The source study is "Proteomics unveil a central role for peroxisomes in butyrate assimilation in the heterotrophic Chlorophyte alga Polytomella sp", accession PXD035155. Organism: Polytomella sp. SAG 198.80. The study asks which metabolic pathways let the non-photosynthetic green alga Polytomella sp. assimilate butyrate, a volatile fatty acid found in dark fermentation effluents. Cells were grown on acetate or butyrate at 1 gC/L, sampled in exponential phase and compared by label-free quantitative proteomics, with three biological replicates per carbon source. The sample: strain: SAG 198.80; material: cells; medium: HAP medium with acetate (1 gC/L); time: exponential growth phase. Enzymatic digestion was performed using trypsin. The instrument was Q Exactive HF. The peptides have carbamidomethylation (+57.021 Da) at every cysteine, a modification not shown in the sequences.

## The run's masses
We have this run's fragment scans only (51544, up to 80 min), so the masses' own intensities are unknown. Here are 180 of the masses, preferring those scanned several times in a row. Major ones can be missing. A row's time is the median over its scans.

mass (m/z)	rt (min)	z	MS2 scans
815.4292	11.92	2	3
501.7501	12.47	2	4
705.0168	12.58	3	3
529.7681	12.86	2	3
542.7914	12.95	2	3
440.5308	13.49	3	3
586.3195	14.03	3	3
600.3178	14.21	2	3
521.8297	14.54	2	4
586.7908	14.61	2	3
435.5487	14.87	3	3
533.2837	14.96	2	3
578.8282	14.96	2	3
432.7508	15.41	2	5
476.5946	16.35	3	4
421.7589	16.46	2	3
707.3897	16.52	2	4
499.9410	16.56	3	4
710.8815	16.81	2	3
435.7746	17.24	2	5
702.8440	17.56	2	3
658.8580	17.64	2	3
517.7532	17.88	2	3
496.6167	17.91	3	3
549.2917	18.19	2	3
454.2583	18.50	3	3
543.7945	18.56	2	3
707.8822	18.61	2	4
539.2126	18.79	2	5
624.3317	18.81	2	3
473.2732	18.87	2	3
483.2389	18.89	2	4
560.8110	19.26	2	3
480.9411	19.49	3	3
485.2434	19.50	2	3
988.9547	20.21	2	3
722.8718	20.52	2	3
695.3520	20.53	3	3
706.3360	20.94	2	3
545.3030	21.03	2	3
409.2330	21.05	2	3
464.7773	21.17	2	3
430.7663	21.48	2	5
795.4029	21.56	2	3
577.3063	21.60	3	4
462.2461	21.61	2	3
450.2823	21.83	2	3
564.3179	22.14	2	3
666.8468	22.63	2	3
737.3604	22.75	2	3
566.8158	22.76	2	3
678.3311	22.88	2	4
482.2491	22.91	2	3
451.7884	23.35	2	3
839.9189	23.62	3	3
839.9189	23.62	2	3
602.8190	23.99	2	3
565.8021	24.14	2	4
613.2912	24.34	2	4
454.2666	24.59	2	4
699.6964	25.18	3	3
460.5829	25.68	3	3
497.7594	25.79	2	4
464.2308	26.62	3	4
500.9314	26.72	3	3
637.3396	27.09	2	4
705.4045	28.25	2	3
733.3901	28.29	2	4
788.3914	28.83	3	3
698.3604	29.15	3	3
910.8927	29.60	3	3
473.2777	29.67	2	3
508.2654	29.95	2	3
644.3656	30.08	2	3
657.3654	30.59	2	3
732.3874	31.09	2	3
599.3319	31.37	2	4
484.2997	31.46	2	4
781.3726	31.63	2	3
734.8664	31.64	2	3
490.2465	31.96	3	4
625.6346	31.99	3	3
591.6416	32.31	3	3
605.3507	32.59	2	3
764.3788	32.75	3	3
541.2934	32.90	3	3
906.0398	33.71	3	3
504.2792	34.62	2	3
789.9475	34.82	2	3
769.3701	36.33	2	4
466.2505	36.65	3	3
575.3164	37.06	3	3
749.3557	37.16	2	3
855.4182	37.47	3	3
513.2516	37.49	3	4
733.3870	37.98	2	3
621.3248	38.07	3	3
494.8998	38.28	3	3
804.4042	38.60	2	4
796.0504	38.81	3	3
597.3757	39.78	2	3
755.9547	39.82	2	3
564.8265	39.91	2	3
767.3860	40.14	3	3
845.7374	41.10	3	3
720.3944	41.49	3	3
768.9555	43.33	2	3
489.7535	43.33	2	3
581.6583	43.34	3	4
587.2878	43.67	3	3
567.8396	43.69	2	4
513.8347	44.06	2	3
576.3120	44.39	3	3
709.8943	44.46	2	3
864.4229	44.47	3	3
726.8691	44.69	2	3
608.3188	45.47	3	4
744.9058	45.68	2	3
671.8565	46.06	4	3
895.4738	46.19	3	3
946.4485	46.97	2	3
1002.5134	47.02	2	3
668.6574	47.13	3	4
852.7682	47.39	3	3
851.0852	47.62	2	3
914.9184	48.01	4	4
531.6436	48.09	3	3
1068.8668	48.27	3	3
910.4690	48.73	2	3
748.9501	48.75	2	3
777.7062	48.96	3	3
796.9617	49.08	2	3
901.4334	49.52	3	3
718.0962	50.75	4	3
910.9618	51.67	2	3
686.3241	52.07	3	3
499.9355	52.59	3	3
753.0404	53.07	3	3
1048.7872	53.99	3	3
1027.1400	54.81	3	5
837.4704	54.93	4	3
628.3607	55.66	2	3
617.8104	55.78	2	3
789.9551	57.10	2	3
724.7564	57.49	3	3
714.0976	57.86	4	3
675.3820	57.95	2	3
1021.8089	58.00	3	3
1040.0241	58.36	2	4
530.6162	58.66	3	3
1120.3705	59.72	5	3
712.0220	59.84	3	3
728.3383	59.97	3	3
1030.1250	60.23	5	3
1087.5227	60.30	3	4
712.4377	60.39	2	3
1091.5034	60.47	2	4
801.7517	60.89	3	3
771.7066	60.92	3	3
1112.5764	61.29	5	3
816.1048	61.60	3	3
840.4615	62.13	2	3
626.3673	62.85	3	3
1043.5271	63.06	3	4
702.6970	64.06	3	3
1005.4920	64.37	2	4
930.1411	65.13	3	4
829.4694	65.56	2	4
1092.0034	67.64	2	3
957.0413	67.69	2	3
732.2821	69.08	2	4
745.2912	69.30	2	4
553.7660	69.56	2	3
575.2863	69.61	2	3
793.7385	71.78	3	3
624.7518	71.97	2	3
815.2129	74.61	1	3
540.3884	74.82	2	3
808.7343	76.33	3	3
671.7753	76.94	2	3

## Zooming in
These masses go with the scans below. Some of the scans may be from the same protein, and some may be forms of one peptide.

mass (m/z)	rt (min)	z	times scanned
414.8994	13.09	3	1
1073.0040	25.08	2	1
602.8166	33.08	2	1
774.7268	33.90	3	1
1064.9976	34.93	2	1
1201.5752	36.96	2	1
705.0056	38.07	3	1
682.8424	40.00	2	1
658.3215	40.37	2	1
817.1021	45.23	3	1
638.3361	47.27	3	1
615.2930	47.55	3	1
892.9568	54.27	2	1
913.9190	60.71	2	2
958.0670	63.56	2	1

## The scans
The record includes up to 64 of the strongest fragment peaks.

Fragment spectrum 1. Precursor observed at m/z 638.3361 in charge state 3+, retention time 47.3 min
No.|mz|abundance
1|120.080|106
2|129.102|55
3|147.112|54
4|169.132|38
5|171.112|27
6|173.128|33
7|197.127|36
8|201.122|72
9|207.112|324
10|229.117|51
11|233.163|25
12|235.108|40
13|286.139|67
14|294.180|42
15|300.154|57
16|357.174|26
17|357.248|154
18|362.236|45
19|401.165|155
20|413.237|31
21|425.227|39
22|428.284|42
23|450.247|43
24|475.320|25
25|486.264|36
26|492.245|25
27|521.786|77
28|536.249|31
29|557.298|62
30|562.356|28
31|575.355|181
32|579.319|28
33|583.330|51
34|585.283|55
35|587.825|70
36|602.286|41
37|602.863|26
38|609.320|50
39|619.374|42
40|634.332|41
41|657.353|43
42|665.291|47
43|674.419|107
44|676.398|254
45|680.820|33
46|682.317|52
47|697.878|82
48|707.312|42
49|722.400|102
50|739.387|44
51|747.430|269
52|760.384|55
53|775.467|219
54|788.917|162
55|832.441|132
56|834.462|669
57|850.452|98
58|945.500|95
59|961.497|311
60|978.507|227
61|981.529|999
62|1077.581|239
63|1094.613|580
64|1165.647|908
First choice: SFDGIDIALFSAGGSISKK (very high, 99%)
Fragment assignments:
147.112 y1
362.236 y3
475.320 y4
562.356 y5
619.374 y6
676.398 y7
747.430 y8
834.462 y9
981.529 y10
1094.613 y11
1165.647 y12
583.330 y12++
609.320 y18+++
235.108 b2
129.102 y1-H2O
1077.581 y11-NH3
207.112 a2
171.112 GI internal
173.128 SI-CO internal
201.122 SI internal
229.117 ID internal
286.139 DGI internal
300.154 DIA internal
401.165 DGID internal
413.237 IDIA internal
120.080 Imm-F

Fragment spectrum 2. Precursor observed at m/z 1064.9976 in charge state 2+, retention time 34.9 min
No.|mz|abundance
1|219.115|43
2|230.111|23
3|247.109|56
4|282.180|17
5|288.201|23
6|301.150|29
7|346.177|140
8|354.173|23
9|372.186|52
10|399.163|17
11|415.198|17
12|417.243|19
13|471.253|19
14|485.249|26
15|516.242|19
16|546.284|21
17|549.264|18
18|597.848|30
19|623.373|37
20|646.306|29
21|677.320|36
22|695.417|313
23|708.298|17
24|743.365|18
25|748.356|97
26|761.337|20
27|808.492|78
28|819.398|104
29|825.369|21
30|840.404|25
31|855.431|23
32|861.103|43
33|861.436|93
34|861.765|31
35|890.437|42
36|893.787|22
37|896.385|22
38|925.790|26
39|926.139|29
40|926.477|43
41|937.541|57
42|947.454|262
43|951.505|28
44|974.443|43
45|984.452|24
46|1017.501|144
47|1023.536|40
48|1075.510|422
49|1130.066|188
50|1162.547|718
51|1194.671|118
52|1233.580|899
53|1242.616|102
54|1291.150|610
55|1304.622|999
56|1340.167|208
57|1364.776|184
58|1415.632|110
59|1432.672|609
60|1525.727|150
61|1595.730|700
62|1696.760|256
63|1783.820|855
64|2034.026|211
First choice: M[+15.9949]VVSTYQAASGAGAAAMEELR (very high, 99%)
Fragment assignments:
288.201 y2
417.243 y3
546.284 y4
677.320 y5
748.356 y6
819.398 y7
890.437 y8
947.454 y9
1075.510 y11
1162.547 y12
1233.580 y13
1304.622 y14
1432.672 y15
1595.730 y16
1783.820 y18
247.109 b2
346.177 b3
825.369 b7
1415.632 y15-NH3
282.180 b3-CH4SO
415.198 b4-H2O
516.242 b5-H2O
219.115 a2
230.111 AAS internal

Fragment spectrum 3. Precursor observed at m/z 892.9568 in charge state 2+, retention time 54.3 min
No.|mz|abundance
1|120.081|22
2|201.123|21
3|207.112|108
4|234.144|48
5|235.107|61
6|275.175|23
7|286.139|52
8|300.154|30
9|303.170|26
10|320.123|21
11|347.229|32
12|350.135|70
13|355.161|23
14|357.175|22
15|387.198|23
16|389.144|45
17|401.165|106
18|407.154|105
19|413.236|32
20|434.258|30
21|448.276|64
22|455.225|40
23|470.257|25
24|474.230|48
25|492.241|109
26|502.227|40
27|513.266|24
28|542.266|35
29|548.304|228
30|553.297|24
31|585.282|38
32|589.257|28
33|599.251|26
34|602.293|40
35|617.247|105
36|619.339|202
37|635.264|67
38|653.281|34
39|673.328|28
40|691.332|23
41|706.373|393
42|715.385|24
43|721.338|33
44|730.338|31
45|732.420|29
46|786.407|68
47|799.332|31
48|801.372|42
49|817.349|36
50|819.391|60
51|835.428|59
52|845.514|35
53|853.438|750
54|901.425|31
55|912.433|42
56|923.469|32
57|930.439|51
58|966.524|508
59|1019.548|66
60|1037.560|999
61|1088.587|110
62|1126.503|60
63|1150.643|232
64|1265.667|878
Relative to scan 1, the neutral mass is about 128.09 Da lighter. Shared peaks include scan 1's b2. Moved by the same mass: that scan's y3 to 234.144 (y2 here), y4 to 347.229 (y3 here), y5 to 434.258 (y4 here), y7 to 548.304 (y6 here), y8 to 619.339 (y7 here).
First choice: SFDGIDIALFSAGGSISK (very high, 99%)
Fragment assignments:
234.144 y2
347.229 y3
434.258 y4
548.304 y6
619.339 y7
706.373 y8
853.438 y9
966.524 y10
1037.560 y11
1150.643 y12
1265.667 y13
235.107 b2
350.135 b3
407.154 b4
635.264 b6
819.391 b8
835.428 y9-H2O
1019.548 y11-H2O
389.144 b4-H2O
502.227 b5-H2O
617.247 b6-H2O
730.338 b7-H2O
801.372 b8-H2O
207.112 a2
201.123 SI internal
286.139 DGI internal
300.154 DIA internal
320.123 FDG internal
401.165 DGID internal
413.236 IDIA internal
120.081 Imm-F

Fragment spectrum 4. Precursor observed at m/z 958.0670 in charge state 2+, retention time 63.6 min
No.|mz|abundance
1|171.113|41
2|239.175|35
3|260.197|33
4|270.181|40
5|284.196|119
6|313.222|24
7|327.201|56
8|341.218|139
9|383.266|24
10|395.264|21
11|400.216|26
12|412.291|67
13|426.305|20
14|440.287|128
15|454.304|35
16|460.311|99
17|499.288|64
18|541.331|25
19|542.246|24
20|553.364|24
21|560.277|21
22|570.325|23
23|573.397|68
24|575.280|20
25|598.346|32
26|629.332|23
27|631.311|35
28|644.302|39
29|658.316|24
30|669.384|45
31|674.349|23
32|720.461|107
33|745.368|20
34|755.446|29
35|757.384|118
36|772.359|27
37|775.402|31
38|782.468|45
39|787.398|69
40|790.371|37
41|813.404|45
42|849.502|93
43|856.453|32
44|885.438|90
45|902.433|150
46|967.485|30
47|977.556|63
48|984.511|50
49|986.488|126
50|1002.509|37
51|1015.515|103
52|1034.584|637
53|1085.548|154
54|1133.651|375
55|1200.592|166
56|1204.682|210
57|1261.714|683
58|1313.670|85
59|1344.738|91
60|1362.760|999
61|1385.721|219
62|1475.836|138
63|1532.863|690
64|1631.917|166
First choice: VAIVGITGAVGQEFLTVLK (very high, 99%)
Fragment assignments:
260.197 y2
460.311 y4
573.397 y5
720.461 y6
849.502 y7
977.556 y8
1034.584 y9
1133.651 y10
1204.682 y11
1261.714 y12
1362.760 y13
1475.836 y14
1532.863 y15
1631.917 y16
171.113 b2
284.196 b3
383.266 b4
440.287 b5
553.364 b6
782.468 b9
1344.738 y13-H2O
412.291 a5
270.181 IVG internal
341.218 AIVG internal

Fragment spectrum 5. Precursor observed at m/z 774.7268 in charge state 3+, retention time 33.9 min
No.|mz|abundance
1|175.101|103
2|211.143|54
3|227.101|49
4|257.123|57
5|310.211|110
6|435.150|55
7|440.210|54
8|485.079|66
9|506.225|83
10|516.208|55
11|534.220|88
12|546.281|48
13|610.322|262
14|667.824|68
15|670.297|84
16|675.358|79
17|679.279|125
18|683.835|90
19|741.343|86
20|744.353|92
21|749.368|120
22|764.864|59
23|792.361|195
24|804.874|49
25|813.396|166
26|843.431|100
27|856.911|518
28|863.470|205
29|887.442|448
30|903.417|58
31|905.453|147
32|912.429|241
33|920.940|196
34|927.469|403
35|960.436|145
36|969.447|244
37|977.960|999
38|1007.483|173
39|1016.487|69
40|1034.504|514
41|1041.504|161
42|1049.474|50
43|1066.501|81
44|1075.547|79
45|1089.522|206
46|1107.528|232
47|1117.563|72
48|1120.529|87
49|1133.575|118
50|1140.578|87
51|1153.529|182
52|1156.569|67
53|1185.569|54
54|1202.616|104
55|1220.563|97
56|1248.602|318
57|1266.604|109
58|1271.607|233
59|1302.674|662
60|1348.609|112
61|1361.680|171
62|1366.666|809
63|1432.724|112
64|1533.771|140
First choice: M[+15.9949]TEGVPLVIPEVNPQAM[+15.9949]SHIK (high, 90%)
Fragment assignments:
927.469 y8
1041.504 y9
1140.578 y10
1366.666 y12
683.835 y12++
435.150 b4
534.220 b5
744.353 b7
843.431 b8
813.396 y7-NH3
863.470 y8-CH4SO
1302.674 y12-CH4SO
516.208 b5-H2O
506.225 a5

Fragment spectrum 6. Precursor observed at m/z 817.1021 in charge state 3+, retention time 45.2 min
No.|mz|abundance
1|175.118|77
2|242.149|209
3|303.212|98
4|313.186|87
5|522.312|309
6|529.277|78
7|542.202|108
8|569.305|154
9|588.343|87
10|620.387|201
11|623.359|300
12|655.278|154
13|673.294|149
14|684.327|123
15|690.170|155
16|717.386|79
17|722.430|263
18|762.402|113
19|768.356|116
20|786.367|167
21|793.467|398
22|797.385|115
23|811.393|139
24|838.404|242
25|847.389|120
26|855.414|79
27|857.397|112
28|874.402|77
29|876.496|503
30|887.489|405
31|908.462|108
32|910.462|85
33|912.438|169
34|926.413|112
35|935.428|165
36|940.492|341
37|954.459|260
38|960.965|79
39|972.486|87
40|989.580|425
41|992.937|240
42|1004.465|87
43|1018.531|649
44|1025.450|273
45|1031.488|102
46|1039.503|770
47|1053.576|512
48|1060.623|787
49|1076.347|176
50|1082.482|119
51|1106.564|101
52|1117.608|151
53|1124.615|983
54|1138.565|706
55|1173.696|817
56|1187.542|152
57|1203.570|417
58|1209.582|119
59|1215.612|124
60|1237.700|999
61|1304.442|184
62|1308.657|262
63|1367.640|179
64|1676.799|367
First choice: GAIIANPNCSTIIALM[+15.9949]AVTPLHR (high, 90%)
Fragment assignments:
175.118 y1
522.312 y4
623.359 y5
722.430 y6
793.467 y7
940.492 y8
1053.576 y9
1124.615 y10
1237.700 y11
242.149 b3
876.496 y8-CH4SO
989.580 y9-CH4SO
1060.623 y10-CH4SO
1173.696 y11-CH4SO
1082.482 b11-NH3
1308.657 b13-NH3
673.294 PNCSTI internal

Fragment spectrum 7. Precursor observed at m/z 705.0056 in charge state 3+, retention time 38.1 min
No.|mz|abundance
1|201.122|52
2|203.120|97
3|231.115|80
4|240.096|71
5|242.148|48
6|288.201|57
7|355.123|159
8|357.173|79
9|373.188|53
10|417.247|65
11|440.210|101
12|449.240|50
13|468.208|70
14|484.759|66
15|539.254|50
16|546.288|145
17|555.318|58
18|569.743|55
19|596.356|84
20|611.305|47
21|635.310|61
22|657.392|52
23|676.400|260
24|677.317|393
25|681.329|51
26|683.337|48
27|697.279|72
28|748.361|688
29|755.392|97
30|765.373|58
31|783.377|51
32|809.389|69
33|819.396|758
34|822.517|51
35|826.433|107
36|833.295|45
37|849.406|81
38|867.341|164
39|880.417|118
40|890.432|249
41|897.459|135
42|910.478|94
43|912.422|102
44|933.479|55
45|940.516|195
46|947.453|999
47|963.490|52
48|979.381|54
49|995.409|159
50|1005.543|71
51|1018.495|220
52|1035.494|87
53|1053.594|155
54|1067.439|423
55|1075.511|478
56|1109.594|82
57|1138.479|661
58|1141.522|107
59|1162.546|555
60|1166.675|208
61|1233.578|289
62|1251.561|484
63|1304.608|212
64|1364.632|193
Relative to scan 2, this peptide measures about 15.99 Da lighter. Recurring here: that scan's y6, y7, y8, y9, y11, y12, y13 and y14. Moved by the same mass: scan 2's b7 to 809.389.
First choice: MVVSTYQAASGAGAAAMEELR (very high, 99%)
Fragment assignments:
288.201 y2
417.247 y3
546.288 y4
677.317 y5
748.361 y6
819.396 y7
890.432 y8
947.453 y9
1018.495 y10
1075.511 y11
1162.546 y12
1233.578 y13
1304.608 y14
231.115 b2
681.329 b6
809.389 b7
880.417 b8
203.120 a2

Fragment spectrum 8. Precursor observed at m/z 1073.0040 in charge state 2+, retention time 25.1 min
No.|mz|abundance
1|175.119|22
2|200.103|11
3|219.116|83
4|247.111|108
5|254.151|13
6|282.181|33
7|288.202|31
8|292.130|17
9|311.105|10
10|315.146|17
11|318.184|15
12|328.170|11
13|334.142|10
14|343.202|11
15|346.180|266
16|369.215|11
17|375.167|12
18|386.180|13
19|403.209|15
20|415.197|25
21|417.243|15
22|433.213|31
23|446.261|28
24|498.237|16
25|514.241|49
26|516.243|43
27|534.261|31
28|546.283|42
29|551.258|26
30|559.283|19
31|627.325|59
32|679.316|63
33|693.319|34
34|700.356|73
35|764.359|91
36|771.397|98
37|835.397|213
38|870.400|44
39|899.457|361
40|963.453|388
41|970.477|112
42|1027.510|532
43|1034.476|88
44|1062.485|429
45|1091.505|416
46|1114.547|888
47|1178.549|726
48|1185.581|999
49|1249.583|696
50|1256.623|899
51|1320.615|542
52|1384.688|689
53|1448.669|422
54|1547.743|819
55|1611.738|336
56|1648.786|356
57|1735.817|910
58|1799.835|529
Compared with scan 2, the neutral mass is about 16.01 Da heavier. Shared peaks include that scan's b2, b3, y2, y3 and y4. Moved by the same mass: that scan's y5 to 693.319, y6 to 764.359, y7 to 835.397, y9 to 963.453, y11 to 1091.505.
First choice: M[+15.9949]VVSTYQAASGAGAAAM[+15.9949]EELR (very high, 99%)
Fragment assignments:
175.119 y1
288.202 y2
417.243 y3
546.283 y4
693.319 y5
764.359 y6
835.397 y7
963.453 y9
1034.476 y10
1091.505 y11
1178.549 y12
1249.583 y13
1320.615 y14
1448.669 y15
1611.738 y16
1799.835 y18
247.111 b2
346.180 b3
433.213 b4
534.261 b5
700.356 y6-CH4SO
771.397 y7-CH4SO
899.457 y9-CH4SO
1027.510 y11-CH4SO
1114.547 y12-CH4SO
1185.581 y13-CH4SO
1256.623 y14-CH4SO
1384.688 y15-CH4SO
1547.743 y16-CH4SO
1648.786 y17-CH4SO
1735.817 y18-CH4SO
282.181 b3-CH4SO
328.170 b3-H2O
369.215 b4-CH4SO
415.197 b4-H2O
516.243 b5-H2O
679.316 b6-H2O
219.116 a2
318.184 a3
200.103 QA internal
292.130 YQ internal

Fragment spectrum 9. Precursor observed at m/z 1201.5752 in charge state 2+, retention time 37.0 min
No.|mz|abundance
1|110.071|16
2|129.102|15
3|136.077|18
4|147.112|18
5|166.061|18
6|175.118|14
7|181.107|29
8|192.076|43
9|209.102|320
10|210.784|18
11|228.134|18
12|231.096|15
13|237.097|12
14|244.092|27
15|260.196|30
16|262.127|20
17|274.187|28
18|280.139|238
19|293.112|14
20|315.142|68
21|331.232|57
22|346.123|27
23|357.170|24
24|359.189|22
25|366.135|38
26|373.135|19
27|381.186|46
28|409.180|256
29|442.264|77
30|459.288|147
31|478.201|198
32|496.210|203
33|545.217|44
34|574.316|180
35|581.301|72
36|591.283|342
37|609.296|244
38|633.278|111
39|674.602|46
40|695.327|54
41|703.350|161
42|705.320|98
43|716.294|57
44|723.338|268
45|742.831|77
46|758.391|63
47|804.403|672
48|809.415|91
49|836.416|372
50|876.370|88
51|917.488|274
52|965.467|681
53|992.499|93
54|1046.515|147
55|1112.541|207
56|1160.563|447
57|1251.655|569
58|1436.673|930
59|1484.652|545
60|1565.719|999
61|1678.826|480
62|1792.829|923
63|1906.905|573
First choice: AHAESINLEFENEITEDQALK as its M+1 isotope (very high, 99%)
Fragment assignments:
147.112 y1
260.196 y2
331.232 y3
459.288 y4
574.316 y5
703.350 y6
804.403 y7
917.488 y8
1046.515 y9
1160.563 y10
1436.673 y12
1565.719 y13
1678.826 y14
1792.829 y15
209.102 b2
280.139 b3
409.180 b4
496.210 b5
609.296 b6
723.338 b7
836.416 b8
965.467 b9
1112.541 b10
1484.652 b13
742.831 b13++
129.102 y1-H2O
442.264 y4-NH3
262.127 b3-H2O
478.201 b5-H2O
591.283 b6-H2O
705.320 b7-H2O
181.107 a2
381.186 a4
581.301 a6
228.134 IN internal
231.096 TE internal
244.092 EN internal
346.123 TED internal
373.135 ENE internal
110.071 Imm-H

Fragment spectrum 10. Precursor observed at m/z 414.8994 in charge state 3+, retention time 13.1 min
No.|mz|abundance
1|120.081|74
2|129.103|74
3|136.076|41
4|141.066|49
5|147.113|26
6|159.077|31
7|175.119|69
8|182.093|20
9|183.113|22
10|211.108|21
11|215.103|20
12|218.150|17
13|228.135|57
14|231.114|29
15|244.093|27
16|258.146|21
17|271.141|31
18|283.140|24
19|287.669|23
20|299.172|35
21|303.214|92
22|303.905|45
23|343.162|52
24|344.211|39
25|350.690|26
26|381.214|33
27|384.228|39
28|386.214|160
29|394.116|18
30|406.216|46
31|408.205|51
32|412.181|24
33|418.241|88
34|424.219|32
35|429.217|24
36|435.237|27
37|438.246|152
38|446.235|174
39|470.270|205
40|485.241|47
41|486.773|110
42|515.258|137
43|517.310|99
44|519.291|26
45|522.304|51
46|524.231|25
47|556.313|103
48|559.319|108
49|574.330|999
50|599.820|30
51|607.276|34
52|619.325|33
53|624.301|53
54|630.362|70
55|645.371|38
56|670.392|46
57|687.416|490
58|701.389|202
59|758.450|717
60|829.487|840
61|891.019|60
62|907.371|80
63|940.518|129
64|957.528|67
First choice: ADVQAALGVDRK (very high, 99%)
Fragment assignments:
147.113 y1
303.214 y2
418.241 y3
517.310 y4
574.330 y5
287.669 y5++
687.416 y6
344.211 y6++
758.450 y7
829.487 y8
485.241 b5
129.103 y1-H2O
670.392 y6-NH3
940.518 y9-NH3
470.270 y9-H2O++
159.077 a2
258.146 a3
215.103 DV internal
228.135 VQ internal
271.141 QAA internal
299.172 VQA internal
343.162 DVQ internal
384.228 QAAL internal

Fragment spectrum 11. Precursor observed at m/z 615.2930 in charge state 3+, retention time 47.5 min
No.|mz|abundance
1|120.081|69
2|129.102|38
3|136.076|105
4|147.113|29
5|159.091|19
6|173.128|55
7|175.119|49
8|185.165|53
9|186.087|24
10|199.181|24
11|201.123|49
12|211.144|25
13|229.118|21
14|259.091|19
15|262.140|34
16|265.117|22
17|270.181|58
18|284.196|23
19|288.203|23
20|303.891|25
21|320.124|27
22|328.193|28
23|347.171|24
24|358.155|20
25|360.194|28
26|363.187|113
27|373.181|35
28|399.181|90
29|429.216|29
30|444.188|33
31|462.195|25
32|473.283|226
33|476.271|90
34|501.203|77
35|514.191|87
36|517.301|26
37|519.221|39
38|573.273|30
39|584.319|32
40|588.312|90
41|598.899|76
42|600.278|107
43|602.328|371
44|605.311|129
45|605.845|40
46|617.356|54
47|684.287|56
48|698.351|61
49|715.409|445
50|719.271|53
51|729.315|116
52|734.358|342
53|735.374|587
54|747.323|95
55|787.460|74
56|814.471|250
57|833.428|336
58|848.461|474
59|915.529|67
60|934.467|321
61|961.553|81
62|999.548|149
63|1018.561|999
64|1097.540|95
First choice: QAFDGVEYTVEELTDK (very high, 99%)
Fragment assignments:
147.113 y1
262.140 y2
363.187 y3
476.271 y4
605.311 y5
734.358 y6
833.428 y7
934.467 y8
1097.540 y9
347.171 b3
462.195 b4
519.221 b5
747.323 b7
129.102 y1-H2O
444.188 b4-H2O
501.203 b5-H2O
600.278 b6-H2O
729.315 b7-H2O
320.124 FDG internal
120.081 Imm-F
136.076 Imm-Y

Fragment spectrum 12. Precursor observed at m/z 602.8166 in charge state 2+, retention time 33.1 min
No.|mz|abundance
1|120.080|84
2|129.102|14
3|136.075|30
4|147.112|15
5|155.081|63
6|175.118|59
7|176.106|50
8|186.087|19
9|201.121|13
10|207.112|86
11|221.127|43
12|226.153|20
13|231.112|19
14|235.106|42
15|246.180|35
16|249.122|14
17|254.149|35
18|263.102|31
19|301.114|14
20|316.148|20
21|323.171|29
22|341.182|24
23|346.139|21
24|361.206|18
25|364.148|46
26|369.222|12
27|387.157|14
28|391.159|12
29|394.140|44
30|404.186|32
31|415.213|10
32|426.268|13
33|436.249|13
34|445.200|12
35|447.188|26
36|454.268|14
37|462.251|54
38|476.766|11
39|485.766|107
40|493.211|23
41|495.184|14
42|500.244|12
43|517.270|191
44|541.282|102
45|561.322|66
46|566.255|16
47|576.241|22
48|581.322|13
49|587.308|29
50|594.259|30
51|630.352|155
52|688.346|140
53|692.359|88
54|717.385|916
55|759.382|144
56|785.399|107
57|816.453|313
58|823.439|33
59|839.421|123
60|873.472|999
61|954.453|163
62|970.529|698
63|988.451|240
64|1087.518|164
First choice: SFPGVSIINDR (very high, 99%)
Fragment assignments:
175.118 y1
404.186 y3
517.270 y4
630.352 y5
717.385 y6
816.453 y7
873.472 y8
970.529 y9
485.766 y9++
235.106 b2
387.157 y3-NH3
500.244 y4-NH3
207.112 a2
155.081 PG internal
201.121 SI internal
254.149 PGV internal
341.182 PGVS internal
120.080 Imm-F
Further peaks fit a co-eluting peptide: FTDFMVTDVK, charge 2, m/z 601.79; its peaks: y1 147.112, y2 246.180, b2 249.122, y3 361.206, b3 364.148, y4 462.251, y5 561.322, y6 692.359, y8 954.453

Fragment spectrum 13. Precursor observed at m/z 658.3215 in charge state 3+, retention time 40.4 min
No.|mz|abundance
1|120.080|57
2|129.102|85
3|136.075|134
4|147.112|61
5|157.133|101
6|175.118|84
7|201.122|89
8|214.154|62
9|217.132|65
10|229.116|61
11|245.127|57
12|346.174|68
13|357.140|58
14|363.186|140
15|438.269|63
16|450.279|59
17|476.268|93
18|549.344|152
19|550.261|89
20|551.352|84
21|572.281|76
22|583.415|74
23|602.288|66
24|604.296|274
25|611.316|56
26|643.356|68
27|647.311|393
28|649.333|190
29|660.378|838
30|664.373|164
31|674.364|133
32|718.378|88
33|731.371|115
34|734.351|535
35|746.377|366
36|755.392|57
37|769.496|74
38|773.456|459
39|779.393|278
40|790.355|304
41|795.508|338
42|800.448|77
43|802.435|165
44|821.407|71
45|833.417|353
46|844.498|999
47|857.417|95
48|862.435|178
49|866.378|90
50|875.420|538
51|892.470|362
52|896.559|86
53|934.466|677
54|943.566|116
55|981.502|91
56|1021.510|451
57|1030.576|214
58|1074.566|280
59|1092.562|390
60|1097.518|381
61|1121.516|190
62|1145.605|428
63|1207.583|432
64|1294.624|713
First choice: KQAFDGVEYTVEELTDK as its M+1 isotope (very high, 99%)
Fragment assignments:
147.112 y1
363.186 y3
476.268 y4
734.351 y6
833.417 y7
934.466 y8
1097.518 y9
647.311 b6
746.377 b7
875.420 b8
129.102 y1-H2O
120.080 b2-H2O++
572.281 b5-H2O
1121.516 b10-H2O
718.378 a7
136.075 Imm-Y

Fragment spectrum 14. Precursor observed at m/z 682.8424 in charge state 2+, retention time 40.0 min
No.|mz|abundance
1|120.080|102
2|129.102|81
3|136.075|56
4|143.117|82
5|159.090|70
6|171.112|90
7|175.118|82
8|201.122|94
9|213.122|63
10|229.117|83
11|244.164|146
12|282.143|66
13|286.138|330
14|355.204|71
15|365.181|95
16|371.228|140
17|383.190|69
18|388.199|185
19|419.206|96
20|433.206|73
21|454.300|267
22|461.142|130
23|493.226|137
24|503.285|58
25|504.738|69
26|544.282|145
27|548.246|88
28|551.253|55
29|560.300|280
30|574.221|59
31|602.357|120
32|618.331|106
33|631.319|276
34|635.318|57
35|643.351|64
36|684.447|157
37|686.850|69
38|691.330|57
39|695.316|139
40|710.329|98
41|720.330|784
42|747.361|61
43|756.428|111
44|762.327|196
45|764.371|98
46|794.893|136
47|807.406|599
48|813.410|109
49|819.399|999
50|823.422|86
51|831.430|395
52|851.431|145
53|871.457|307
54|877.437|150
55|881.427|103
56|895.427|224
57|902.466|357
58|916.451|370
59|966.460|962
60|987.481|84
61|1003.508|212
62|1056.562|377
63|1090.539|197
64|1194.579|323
First choice: GLDLFVCGDQIK (very high, 99%)
Fragment assignments:
560.300 y5
720.330 y6
819.399 y7
966.460 y8
1194.579 y10
171.112 b2
286.138 b3
129.102 y1-H2O
371.228 y3-NH3
143.117 a2
461.142 CGDQ internal
120.080 Imm-F

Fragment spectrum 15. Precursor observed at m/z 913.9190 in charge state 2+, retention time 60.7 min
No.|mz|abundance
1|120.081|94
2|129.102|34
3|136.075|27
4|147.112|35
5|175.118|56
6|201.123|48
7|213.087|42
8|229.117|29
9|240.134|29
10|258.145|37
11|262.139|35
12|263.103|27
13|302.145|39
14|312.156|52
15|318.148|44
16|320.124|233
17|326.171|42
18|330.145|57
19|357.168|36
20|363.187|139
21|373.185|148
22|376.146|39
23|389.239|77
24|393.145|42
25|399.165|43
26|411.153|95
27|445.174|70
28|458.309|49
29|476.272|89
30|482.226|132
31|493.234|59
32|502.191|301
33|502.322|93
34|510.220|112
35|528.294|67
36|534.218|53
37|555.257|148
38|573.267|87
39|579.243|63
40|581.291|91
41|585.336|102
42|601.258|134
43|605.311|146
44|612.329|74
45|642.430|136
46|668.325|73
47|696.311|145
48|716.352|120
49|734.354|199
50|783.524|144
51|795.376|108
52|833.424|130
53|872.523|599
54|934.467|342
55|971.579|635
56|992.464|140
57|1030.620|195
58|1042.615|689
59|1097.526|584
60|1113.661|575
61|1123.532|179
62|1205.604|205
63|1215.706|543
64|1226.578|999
Against scan 11, the neutral mass is about 17.03 Da lighter. The peaks in common include scan 11's y2, y3, y4, y5, y6, y7, y8 and y9. Shifted by that mass: scan 11's b3 to 330.145, b5 to 502.191.
First choice: [-17.0265]-QAFDGVEYTVEELTDK (very high, 99%)
Fragment assignments:
147.112 y1
262.139 y2
363.187 y3
476.272 y4
605.311 y5
734.354 y6
833.424 y7
934.467 y8
1097.526 y9
1226.578 y10
330.145 b3
445.174 b4
502.191 b5
601.258 b6
129.102 y1-H2O
716.352 y6-H2O
302.145 a3
573.267 a6
320.124 FDG internal
120.081 Imm-F
136.075 Imm-Y
Further peaks fit a co-eluting peptide: VAM[+15.9949]LSYSTLGSGAGPDVAAVTEAIAIVR, charge 3, m/z 912.48; its peaks: y1 175.118, b3 318.148, y4 458.309, y6 642.430, y8 872.523, y9 971.579, y11 1113.661

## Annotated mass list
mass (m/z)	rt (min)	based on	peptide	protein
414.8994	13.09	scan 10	ADVQAALGVDRK	Carboxypeptidase (A0A6U0XED1)
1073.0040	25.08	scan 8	M[+15.9949]VVSTYQAASGAGAAAM[+15.9949]EELR	aspartate-semialdehyde dehydrogenase (A0A7S0V6D5)
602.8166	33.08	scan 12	SFPGVSIINDR	aspartate-semialdehyde dehydrogenase (A0A7S0V6D5)
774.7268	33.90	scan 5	M[+15.9949]TEGVPLVIPEVNPQAM[+15.9949]SHIK	aspartate-semialdehyde dehydrogenase (A0A7S0V6D5)
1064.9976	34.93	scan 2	M[+15.9949]VVSTYQAASGAGAAAMEELR	aspartate-semialdehyde dehydrogenase (A0A7S0V6D5)
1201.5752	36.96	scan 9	AHAESINLEFENEITEDQALK as its M+1 isotope	aspartate-semialdehyde dehydrogenase (A0A7S0V6D5)
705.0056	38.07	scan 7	MVVSTYQAASGAGAAAMEELR	aspartate-semialdehyde dehydrogenase (A0A7S0V6D5)
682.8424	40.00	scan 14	GLDLFVCGDQIK	aspartate-semialdehyde dehydrogenase (A0A7S0V6D5)
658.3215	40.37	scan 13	KQAFDGVEYTVEELTDK as its M+1 isotope	aspartate-semialdehyde dehydrogenase (A0A7S0V6D5)
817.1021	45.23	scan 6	GAIIANPNCSTIIALM[+15.9949]AVTPLHR	aspartate-semialdehyde dehydrogenase (A0A7S0V6D5)
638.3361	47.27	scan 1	SFDGIDIALFSAGGSISKK	aspartate-semialdehyde dehydrogenase (A0A7S0V6D5)
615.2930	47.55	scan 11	QAFDGVEYTVEELTDK	aspartate-semialdehyde dehydrogenase (A0A7S0V6D5)
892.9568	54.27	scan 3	SFDGIDIALFSAGGSISK	aspartate-semialdehyde dehydrogenase (A0A7S0V6D5)
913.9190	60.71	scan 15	[-17.0265]-QAFDGVEYTVEELTDK	aspartate-semialdehyde dehydrogenase (A0A7S0V6D5)
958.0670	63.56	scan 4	VAIVGITGAVGQEFLTVLK	aspartate-semialdehyde dehydrogenase (A0A7S0V6D5)

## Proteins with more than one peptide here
- Scans 1, 2, 3, 4, 5, 6, 7, 8, 9, 11, 12, 13, 14 and 15: 11 peptides of aspartate-semialdehyde dehydrogenase (PPAR00522_LOCUS15410, A0A7S0V6D5, Polytomella parva). These scans cover residues 35-53, 74-109, 130-150, 156-178, 185-205, 277-297, 301-311 and 344-355 of its 370 residues.